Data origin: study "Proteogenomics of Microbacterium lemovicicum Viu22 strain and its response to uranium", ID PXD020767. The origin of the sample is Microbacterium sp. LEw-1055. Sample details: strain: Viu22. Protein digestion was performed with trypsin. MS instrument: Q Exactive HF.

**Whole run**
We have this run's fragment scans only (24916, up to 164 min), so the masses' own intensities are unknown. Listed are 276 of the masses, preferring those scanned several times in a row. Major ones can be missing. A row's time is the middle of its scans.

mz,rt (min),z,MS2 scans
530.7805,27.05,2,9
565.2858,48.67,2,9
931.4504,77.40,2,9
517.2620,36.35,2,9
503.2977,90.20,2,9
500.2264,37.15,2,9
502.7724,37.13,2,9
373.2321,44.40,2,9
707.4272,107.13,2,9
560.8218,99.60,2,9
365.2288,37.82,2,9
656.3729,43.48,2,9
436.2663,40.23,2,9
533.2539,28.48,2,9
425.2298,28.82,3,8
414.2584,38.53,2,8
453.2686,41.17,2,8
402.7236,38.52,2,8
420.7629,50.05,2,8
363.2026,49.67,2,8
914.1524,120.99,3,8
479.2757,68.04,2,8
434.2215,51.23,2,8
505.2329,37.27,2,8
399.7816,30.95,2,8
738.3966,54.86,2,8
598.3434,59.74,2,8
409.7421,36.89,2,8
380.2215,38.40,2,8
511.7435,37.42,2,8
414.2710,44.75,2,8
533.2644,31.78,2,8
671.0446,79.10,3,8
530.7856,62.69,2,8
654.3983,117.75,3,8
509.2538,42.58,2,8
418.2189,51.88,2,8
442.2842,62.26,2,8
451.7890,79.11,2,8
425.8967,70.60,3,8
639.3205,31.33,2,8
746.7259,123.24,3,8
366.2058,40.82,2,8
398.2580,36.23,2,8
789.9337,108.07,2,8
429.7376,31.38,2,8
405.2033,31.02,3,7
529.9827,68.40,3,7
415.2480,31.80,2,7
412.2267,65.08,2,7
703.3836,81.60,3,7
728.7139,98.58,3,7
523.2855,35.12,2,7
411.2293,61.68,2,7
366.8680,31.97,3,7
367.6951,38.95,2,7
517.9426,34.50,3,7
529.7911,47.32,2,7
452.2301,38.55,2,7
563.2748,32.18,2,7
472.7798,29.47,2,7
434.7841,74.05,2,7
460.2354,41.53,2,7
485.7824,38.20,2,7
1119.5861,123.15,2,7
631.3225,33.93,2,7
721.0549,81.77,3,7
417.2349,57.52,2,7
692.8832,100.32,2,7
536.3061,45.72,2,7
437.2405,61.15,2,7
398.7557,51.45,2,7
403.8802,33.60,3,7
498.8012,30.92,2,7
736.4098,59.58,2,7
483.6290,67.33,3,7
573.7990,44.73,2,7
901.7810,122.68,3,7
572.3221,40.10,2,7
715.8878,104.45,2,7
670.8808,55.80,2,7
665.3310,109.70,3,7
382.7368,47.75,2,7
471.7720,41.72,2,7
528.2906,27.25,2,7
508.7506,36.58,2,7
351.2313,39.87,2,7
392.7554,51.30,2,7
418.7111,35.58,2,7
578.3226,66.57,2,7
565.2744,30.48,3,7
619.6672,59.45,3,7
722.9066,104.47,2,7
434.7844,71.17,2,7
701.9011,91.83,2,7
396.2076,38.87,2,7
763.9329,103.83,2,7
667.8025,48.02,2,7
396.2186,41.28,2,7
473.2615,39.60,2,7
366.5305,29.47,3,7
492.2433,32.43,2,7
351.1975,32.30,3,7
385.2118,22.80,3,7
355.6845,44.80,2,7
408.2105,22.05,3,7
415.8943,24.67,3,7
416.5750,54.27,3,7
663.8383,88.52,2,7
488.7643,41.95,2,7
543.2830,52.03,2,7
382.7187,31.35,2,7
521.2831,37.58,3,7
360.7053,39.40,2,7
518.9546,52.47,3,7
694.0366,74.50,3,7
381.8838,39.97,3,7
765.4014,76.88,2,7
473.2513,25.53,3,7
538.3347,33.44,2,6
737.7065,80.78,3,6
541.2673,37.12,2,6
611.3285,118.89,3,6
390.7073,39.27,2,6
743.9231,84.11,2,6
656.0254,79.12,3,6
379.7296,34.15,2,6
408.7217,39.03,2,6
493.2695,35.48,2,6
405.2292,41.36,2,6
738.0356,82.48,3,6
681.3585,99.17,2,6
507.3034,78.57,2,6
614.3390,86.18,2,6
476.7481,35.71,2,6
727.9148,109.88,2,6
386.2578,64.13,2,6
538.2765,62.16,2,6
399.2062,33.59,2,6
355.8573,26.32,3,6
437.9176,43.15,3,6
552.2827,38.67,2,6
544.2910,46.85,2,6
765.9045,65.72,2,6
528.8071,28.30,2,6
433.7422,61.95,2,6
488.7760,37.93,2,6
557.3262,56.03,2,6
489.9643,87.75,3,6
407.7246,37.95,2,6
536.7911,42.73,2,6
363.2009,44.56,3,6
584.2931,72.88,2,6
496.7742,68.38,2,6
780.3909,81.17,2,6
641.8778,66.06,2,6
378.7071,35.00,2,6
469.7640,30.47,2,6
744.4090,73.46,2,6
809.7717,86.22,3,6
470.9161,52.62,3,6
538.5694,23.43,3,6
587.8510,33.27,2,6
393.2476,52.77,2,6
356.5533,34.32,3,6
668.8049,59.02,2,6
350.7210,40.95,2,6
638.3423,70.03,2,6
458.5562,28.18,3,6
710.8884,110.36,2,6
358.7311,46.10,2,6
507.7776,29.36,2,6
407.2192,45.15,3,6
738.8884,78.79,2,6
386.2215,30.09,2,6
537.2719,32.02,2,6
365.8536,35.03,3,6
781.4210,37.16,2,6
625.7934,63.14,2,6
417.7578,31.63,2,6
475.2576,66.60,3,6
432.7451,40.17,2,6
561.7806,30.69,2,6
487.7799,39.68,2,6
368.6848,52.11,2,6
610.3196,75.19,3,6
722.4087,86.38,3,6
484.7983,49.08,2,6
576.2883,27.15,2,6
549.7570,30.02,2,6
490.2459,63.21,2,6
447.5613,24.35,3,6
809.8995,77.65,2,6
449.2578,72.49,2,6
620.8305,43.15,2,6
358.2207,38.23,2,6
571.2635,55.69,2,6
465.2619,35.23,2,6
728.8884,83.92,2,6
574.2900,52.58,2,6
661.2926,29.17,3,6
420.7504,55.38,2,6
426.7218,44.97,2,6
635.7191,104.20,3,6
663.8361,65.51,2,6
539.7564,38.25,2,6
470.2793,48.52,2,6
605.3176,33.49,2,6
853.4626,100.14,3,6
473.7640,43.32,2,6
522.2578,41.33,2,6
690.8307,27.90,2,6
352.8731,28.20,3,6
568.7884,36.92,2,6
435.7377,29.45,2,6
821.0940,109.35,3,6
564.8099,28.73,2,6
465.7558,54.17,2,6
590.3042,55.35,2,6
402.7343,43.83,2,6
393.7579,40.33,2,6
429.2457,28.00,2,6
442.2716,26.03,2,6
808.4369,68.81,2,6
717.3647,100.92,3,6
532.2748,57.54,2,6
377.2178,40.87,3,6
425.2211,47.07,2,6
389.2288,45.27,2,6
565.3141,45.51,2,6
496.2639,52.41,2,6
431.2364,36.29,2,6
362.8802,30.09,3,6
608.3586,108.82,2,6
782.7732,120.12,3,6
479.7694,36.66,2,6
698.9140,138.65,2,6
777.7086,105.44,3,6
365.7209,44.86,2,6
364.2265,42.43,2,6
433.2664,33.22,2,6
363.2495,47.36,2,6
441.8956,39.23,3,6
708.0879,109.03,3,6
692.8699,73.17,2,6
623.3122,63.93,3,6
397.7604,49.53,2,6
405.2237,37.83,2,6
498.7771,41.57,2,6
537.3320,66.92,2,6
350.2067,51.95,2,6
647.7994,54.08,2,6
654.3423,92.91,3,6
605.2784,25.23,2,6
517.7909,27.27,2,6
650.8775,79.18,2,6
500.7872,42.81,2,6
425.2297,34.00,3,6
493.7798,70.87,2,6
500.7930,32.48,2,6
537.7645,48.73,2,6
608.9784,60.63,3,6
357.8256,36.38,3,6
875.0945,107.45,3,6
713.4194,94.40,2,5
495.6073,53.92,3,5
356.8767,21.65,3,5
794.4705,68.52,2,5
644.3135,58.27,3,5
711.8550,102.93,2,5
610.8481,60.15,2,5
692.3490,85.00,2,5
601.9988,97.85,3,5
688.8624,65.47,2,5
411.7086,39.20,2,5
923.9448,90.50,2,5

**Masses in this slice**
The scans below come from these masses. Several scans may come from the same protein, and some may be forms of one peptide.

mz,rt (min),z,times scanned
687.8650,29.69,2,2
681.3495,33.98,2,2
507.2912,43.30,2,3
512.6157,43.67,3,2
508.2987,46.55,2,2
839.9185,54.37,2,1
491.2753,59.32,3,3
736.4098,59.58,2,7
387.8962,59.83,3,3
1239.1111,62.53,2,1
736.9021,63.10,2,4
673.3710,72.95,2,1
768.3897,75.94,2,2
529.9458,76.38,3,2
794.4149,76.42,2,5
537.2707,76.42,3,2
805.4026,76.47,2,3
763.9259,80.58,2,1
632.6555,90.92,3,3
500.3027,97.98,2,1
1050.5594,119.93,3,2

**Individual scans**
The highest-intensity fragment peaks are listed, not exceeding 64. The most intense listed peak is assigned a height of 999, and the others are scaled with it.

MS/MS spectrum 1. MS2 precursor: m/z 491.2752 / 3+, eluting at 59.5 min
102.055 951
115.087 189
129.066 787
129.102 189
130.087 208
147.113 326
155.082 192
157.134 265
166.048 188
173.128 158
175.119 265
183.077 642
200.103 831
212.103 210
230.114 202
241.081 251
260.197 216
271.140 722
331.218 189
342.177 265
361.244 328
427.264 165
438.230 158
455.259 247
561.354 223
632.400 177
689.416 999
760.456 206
Identified fragments: 102.055 imm. E | 129.066 internal AG | 129.102 y1-H2O | 130.087 y1-NH3 | 147.113 y1 | 183.077 b2-NH3 | 200.103 b2 | 212.103 internal GAT-H2O | 230.114 internal GAT | 260.197 y2 | 271.140 b3 | 342.177 b4 | 361.244 y3 | 427.264 a5 | 438.230 b5-NH3 | 455.259 b5 | 561.354 y5 | 632.400 y6 | 689.416 y7 | 760.456 y8
First choice: AQAALQEAGATVTLK
Posterior probability: 0.99

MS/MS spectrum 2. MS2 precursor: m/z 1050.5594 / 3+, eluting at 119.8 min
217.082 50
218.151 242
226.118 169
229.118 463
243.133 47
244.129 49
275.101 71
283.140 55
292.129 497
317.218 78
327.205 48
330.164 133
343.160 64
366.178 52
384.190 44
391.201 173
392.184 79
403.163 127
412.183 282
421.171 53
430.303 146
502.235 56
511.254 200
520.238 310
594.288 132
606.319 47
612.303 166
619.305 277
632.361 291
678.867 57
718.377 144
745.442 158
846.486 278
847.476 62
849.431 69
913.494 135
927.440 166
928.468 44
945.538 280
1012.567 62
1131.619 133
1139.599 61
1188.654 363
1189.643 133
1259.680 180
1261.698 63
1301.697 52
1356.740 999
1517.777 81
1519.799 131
Identified fragments: 217.082 internal SE | 218.151 y2 | 226.118 internal PAG | 229.118 b2 | 243.133 internal EL | 244.129 internal DK | 283.140 internal PAGG | 292.129 internal YQ | 317.218 y3 | 330.164 internal LSE | 343.160 internal NLD | 392.184 b3 | 403.163 internal EYQ-H2O | 412.183 internal PAGGE | 421.171 internal EYQ | 430.303 y4 | 502.235 b4-H2O | 511.254 internal PAGGEV | 520.238 b4 | 619.305 b5 | 632.361 y6 | 678.867 y14++ | 718.377 b6 | 745.442 y7 | 846.486 y8 | 928.468 b8-NH3 | 1131.619 y11 | 1188.654 y12 | 1259.680 y13 | 1301.697 b11 | 1356.740 y14 | 1517.777 b13 | 1519.799 y15
First choice: VEYQVVNLDKLSELYPAGGEVTISDLVAK
Posterior probability: 0.99

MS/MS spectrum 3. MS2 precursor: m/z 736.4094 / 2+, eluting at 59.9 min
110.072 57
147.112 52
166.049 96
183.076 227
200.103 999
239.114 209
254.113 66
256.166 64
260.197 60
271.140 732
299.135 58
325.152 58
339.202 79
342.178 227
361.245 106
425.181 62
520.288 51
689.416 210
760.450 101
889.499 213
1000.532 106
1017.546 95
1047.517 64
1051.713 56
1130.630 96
Same neutral mass as scan 1, in a different charge state and at about the same time. Shared peaks include that scan's b2, b3, b4, y1, y2, y3, y7 and y8.
Identified fragments: 147.112 y1 | 183.076 b2-NH3 | 200.103 b2 | 254.113 b3-NH3 | 256.166 internal AAL | 260.197 y2 | 271.140 b3 | 325.152 b4-NH3 | 342.178 b4 | 361.245 y3 | 689.416 y7 | 760.450 y8 | 889.499 y9 | 1000.532 y10-NH3 | 1017.546 y10 | 1130.630 y11
First choice: AQAALQEAGATVTLK
Posterior probability: 0.99

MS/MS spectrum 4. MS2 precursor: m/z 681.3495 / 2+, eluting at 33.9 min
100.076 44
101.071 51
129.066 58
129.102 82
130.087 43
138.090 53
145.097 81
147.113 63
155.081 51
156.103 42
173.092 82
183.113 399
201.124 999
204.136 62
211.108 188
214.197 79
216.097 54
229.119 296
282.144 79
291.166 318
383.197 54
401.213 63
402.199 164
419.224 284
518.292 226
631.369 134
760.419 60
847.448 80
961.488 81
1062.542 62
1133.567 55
Identified fragments: 101.071 imm. Q | 129.102 y1-H2O | 130.087 y1-NH3 | 145.097 internal AT-CO | 147.113 y1 | 155.081 internal AT-H2O | 173.092 internal AT | 201.124 a2 | 204.136 y2 | 211.108 b2-H2O | 216.097 internal TN | 229.119 b2 | 282.144 b3-H2O | 291.166 y3 | 383.197 b4-H2O | 401.213 y4-H2O | 402.199 y4-NH3 | 419.224 y4 | 518.292 y5 | 631.369 y6 | 760.419 y7 | 847.448 y8 | 961.488 y9 | 1062.542 y10 | 1133.567 y11
First choice: EVATNSELVQSGK
Posterior probability: 0.99

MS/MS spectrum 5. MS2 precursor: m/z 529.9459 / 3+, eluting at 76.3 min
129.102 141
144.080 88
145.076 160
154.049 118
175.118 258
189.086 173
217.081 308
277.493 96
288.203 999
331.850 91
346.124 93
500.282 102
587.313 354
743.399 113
Identified fragments: 175.118 y1 | 189.086 a2 | 217.081 b2 | 288.203 y2 | 346.124 b3 | 500.282 y4 | 587.313 y5 | 743.399 y7
First choice: SEEILTATGVSPDLR
Posterior probability: 0.99

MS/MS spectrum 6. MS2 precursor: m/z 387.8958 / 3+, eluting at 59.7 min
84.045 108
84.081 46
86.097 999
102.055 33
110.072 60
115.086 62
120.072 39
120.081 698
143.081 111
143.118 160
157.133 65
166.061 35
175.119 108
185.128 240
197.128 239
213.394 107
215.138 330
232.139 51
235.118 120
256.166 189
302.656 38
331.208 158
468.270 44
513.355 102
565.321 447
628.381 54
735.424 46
Identified fragments: 84.045 imm. E-H2O | 86.097 imm. L/I | 102.055 a1 | 110.072 imm. H | 115.086 internal AA-CO | 143.081 internal AA | 157.133 internal LA-CO | 175.119 y1 | 185.128 internal LA | 197.128 internal VP | 215.138 a2 | 232.139 y2 | 235.118 internal PH | 256.166 internal LAA | 331.208 y3 | 468.270 y4 | 565.321 y5 | 735.424 y7
First choice: ELLAAVPHVGR
Posterior probability: 0.99

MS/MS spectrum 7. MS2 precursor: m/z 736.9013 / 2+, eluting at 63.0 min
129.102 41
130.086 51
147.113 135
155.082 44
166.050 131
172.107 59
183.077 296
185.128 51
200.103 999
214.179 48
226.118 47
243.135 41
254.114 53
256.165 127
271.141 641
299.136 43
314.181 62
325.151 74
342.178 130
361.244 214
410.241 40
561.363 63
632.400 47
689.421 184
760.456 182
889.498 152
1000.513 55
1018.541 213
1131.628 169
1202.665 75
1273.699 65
Relative to scan 3, this peptide measures about 0.98 Da heavier. Recurring here: scan 3's b2, b3, b4, y1, y3, y7, y8 and y9. Shifted by that mass: scan 3's y10 to 1018.541, y11 to 1131.628.
Identified fragments: 129.102 y1-H2O | 130.086 y1-NH3 | 147.113 y1 | 172.107 a2 | 183.077 b2-NH3 | 185.128 internal AL | 200.103 b2 | 243.135 internal LQ[Deamidated] | 254.114 b3-NH3 | 256.165 internal AAL | 271.141 b3 | 314.181 a4 | 325.151 b4-NH3 | 342.178 b4 | 361.244 y3 | 561.363 y5 | 632.400 y6 | 689.421 y7 | 760.456 y8 | 889.498 y9 | 1018.541 y10 | 1131.628 y11 | 1202.665 y12 | 1273.699 y13
First choice: AQAALQ[Deamidated]EAGATVTLK
Posterior probability: 0.99

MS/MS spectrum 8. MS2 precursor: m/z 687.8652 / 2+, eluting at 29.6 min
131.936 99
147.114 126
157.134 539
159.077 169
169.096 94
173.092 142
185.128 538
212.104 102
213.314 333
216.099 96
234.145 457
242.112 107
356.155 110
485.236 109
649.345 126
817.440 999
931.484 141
Identified fragments: 147.114 y1 | 157.134 a2 | 159.077 internal TG | 169.096 internal PA | 173.092 internal AT | 185.128 b2 | 212.104 internal NP | 216.099 internal TN | 234.145 y2 | 485.236 internal PASGTA | 649.345 y7 | 817.440 y9 | 931.484 y10
First choice: IATGTNPASGTAVSK
Posterior probability: 0.90

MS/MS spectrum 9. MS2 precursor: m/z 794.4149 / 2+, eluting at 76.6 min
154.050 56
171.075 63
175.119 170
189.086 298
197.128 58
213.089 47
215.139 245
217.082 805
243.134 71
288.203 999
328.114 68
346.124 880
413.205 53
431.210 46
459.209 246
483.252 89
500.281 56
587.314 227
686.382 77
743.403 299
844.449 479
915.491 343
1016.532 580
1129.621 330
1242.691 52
The same neutral mass as scan 5, at another charge and at about the same time. The peaks in common include that scan's b2, b3, y1, y2, y4, y5 and y7.
Identified fragments: 175.119 y1 | 189.086 a2 | 197.128 internal LT-H2O | 215.139 internal LT | 217.082 b2 | 243.134 internal EI | 288.203 y2 | 328.114 b3-H2O | 346.124 b3 | 413.205 internal SPDL | 431.210 a4 | 459.209 b4 | 483.252 y4-NH3 | 500.281 y4 | 587.314 y5 | 686.382 y6 | 743.403 y7 | 844.449 y8 | 915.491 y9 | 1016.532 y10 | 1129.621 y11
First choice: SEEILTATGVSPDLR
Posterior probability: 0.99

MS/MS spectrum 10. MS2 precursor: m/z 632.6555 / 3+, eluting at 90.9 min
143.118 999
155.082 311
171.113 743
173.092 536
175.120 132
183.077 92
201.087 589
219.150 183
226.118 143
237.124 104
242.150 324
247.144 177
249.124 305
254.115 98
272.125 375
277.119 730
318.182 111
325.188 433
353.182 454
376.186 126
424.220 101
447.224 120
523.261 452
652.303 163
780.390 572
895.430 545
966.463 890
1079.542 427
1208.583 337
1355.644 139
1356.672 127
Identified fragments: 143.118 internal AV-CO | 171.113 internal AV | 173.092 a2 | 175.120 y1 | 183.077 b2-H2O | 201.087 b2 | 219.150 internal VF-CO | 242.150 internal AAV | 247.144 internal VF | 249.124 internal FE-CO | 254.115 b3-H2O | 272.125 b3 | 277.119 internal FE | 318.182 internal AVF | 353.182 b4-H2O | 376.186 internal VFE | 424.220 b5-H2O | 447.224 internal AVFE | 523.261 y5 | 652.303 y6 | 780.390 y7 | 895.430 y8 | 966.463 y9 | 1079.542 y10 | 1208.583 y11 | 1355.644 y12 | 1356.672 b13-NH3
First choice: EAAVAVFEIADKESGFGR
Posterior probability: 0.99

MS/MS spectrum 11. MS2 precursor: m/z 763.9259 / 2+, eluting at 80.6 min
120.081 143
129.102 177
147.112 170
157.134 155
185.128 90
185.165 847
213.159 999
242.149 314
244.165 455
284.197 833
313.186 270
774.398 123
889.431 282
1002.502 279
Identified fragments: 129.102 y1-H2O | 147.112 y1 | 157.134 internal AL-CO | 185.128 internal AL | 185.165 a2 | 213.159 b2 | 242.149 internal LQ | 244.165 y2 | 284.197 b3 | 313.186 internal ALQ | 774.398 y8 | 889.431 y9 | 1002.502 y10
First choice: LVALQLDGSGSELPK
Posterior probability: 0.99

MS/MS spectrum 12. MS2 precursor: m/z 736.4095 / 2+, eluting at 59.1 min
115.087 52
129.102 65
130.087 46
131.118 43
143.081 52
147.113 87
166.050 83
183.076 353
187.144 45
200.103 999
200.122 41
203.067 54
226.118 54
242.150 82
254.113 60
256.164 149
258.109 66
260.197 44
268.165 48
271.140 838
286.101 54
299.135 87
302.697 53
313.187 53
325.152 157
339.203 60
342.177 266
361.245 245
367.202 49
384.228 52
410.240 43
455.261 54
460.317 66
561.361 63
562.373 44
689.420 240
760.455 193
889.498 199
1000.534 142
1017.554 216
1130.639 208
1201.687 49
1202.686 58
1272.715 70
Same precursor as scan 3. The peaks in common include that scan's y1, y2, y3, y7, y8, y9, y10 and y11.
Identified fragments: 115.087 internal AA-CO | 129.102 y1-H2O | 130.087 y1-NH3 | 143.081 internal AA | 147.113 y1 | 183.076 b2-NH3 | 200.103 b2 | 242.150 internal LQ | 254.113 b3-NH3 | 256.164 internal AAL | 258.109 internal QE | 260.197 y2 | 271.140 b3 | 313.187 internal ALQ | 325.152 b4-NH3 | 342.177 b4 | 361.245 y3 | 455.261 b5 | 460.317 y4 | 561.361 y5 | 689.420 y7 | 760.455 y8 | 889.498 y9 | 1000.534 y10-NH3 | 1017.554 y10 | 1130.639 y11 | 1201.687 y12 | 1202.686 y12 M+1 | 1272.715 y13
First choice: AQAALQEAGATVTLK
Posterior probability: 0.99

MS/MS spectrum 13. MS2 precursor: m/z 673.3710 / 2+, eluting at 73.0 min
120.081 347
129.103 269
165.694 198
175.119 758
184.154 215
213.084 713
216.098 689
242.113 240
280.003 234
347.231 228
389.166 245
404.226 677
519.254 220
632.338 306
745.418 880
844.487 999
Identified fragments: 175.119 y1 | 242.113 b3-H2O | 389.166 b4 | 404.226 y4 | 519.254 y5 | 632.338 y6 | 745.418 y7 | 844.487 y8
First choice: TGTEIVLIDTAGR
Posterior probability: 0.99

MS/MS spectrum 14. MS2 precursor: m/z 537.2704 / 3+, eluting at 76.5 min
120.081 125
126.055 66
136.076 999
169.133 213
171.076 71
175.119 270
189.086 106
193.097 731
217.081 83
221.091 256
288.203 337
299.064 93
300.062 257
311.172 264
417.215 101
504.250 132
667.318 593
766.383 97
Identified fragments: 136.076 imm. Y | 175.119 y1 | 193.097 a2 | 221.091 b2 | 311.172 internal PVN | 417.215 y4 | 504.250 y5 | 667.318 y6 | 766.383 y7
First choice: GYEAPVNLVYSAGNR
Posterior probability: 0.90

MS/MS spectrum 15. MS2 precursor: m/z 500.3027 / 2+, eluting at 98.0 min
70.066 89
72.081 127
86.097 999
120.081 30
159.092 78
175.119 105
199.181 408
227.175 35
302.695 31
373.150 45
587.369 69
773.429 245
Identified fragments: 86.097 imm. L/I | 159.092 imm. W | 175.119 y1 | 199.181 a2 | 227.175 b2 | 373.150 internal GEW | 587.369 y4 | 773.429 y6
First choice: LIGEWLLR
Posterior probability: 0.90

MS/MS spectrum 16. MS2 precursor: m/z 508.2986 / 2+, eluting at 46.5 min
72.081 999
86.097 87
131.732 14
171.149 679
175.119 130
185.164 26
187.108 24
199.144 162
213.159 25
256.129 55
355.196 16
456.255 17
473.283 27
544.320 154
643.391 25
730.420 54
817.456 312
Identified fragments: 72.081 imm. V | 86.097 imm. L/I | 171.149 a2 | 175.119 y1 | 187.108 internal VS | 199.144 b2 | 355.196 b4-H2O | 456.255 y4-NH3 | 473.283 y4 | 544.320 y5 | 643.391 y6 | 730.420 y7 | 817.456 y8
First choice: VVSSVANALR
Posterior probability: 0.99

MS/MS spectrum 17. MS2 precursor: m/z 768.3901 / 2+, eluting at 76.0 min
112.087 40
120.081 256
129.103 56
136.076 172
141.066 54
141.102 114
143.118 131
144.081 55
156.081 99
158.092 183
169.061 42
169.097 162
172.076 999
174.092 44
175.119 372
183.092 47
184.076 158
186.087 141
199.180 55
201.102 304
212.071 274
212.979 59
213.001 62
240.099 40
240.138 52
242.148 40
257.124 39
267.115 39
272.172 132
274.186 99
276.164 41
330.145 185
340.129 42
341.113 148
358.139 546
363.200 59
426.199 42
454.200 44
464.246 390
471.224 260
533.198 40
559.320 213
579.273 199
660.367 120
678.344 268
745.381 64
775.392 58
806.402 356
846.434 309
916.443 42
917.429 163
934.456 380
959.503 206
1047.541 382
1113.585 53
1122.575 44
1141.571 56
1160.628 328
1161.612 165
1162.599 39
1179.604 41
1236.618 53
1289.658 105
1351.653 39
Identified fragments: nothing assigned
First choice: no reliable match

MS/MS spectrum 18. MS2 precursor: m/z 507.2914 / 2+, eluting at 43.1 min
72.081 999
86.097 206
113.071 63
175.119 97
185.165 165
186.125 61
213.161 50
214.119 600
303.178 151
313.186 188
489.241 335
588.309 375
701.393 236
Identified fragments: 72.081 imm. V | 86.097 imm. L/I | 175.119 y1 | 185.165 internal VI-CO | 186.125 a3 | 213.161 internal VI | 214.119 b3 | 303.178 y3 | 313.186 b4 | 489.241 y5 | 588.309 y6 | 701.393 y7
First choice: GGVVIVGEGAR
Posterior probability: 0.99

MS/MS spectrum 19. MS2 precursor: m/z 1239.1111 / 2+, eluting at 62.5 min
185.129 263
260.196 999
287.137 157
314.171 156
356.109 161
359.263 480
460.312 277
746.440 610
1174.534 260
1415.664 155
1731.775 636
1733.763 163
Identified fragments: 185.129 b2 | 260.196 y2 | 287.137 internal TGQ | 314.171 b3 | 359.263 y3 | 460.312 y4 | 746.440 y7 | 1415.664 b12 | 1731.775 b15
First choice: LAEEDPTFRVEQNSDTGQTVIK
Posterior probability: 0.90

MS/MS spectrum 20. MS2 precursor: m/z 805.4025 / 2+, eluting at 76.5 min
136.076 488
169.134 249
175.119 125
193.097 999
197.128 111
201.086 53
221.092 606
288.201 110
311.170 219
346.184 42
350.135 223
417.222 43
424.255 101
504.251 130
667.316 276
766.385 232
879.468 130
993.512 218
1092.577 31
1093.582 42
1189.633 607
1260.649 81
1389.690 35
The same neutral mass as scan 14, in a different charge state and at about the same time. Recurring here: scan 14's b2, y1, y4, y5, y6 and y7.
Identified fragments: 136.076 imm. Y | 169.134 internal PV-CO | 175.119 y1 | 193.097 a2 | 197.128 internal PV | 201.086 internal EA | 221.092 b2 | 311.170 internal PVN | 346.184 y3 | 350.135 b3 | 417.222 y4 | 424.255 internal PVNL | 504.251 y5 | 667.316 y6 | 766.385 y7 | 879.468 y8 | 993.512 y9 | 1092.577 y10 | 1093.582 y10 M+1 | 1189.633 y11
First choice: GYEAPVNLVYSAGNR
Posterior probability: 0.99

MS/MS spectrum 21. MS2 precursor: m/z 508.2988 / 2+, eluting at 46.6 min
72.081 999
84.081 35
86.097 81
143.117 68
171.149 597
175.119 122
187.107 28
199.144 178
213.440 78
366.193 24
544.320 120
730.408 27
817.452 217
Same precursor as scan 16 and at about the same time. Shared peaks include that scan's b2, y1, y5 and y8.
Identified fragments: 72.081 imm. V | 86.097 imm. L/I | 171.149 a2 | 175.119 y1 | 187.107 internal VS | 199.144 b2 | 544.320 y5 | 817.452 y8
First choice: VVSSVANALR
Posterior probability: 0.90

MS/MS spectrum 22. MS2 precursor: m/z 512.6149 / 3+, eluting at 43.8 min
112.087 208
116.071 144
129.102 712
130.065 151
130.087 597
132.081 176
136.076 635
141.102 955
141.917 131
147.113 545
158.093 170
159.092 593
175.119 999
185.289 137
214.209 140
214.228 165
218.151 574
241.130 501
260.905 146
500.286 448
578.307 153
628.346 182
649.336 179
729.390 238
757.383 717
Identified fragments: 112.087 imm. R-NH3 | 136.076 imm. Y | 158.093 y1-NH3 | 175.119 y1 | 241.130 b2-NH3 | 500.286 b4 | 578.307 y4-NH3 | 628.346 b5 | 649.336 y5-NH3 | 729.390 a6 | 757.383 b6
First choice: TRLEQEIATYRR
Posterior probability: 0.90

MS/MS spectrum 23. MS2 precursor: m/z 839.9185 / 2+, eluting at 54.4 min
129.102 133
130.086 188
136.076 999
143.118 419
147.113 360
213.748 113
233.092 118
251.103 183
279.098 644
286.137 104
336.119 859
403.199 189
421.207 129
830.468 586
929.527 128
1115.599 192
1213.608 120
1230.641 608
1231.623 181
Identified fragments: 129.102 y1-H2O | 130.086 y1-NH3 | 136.076 imm. Y | 147.113 y1 | 251.103 a2 | 279.098 b2 | 286.137 internal DGI | 336.119 b3 | 830.468 y7 | 929.527 y8 | 1115.599 y10 | 1213.608 y11-NH3 | 1230.641 y11
First choice: YDGIDGEVPRTESLK
Posterior probability: 0.99

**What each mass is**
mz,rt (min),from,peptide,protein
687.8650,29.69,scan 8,IATGTNPASGTAVSK,-
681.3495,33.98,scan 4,EVATNSELVQSGK,"KRT14 of Homo sapiens (or a close relative), a contaminant"
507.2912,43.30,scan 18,GGVVIVGEGAR,-
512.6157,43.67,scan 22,TRLEQEIATYRR,"KRT14 of Homo sapiens (or a close relative), a contaminant"
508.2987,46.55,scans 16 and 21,VVSSVANALR,-
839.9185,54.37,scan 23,YDGIDGEVPRTESLK,-
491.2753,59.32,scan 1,AQAALQEAGATVTLK,-
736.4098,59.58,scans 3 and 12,AQAALQEAGATVTLK,-
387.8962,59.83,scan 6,ELLAAVPHVGR,ABC transporter ATP-binding protein (A0A4Y3QL68)
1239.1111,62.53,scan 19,LAEEDPTFRVEQNSDTGQTVIK,-
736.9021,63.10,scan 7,AQAALQ[Deamidated]EAGATVTLK,-
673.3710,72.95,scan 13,TGTEIVLIDTAGR,-
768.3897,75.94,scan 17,unknown,-
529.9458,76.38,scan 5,SEEILTATGVSPDLR,-
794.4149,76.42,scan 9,SEEILTATGVSPDLR,-
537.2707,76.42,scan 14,GYEAPVNLVYSAGNR,-
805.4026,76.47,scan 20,GYEAPVNLVYSAGNR,-
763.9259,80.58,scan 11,LVALQLDGSGSELPK,-
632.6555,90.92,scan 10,EAAVAVFEIADKESGFGR,-
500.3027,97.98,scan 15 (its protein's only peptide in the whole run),LIGEWLLR,UDP-glucose 4-epimerase (A0A4Y4B8C2) (rests on one peptide)
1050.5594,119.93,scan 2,VEYQVVNLDKLSELYPAGGEVTISDLVAK,-

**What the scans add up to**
- Scans 4 and 22: 2 peptides of Keratin, type I cytoskeletal 14 (KRT14, P02533, Homo sapiens), a common contaminant. These scans cover residues 316-328 and 406-417 of its 472 residues.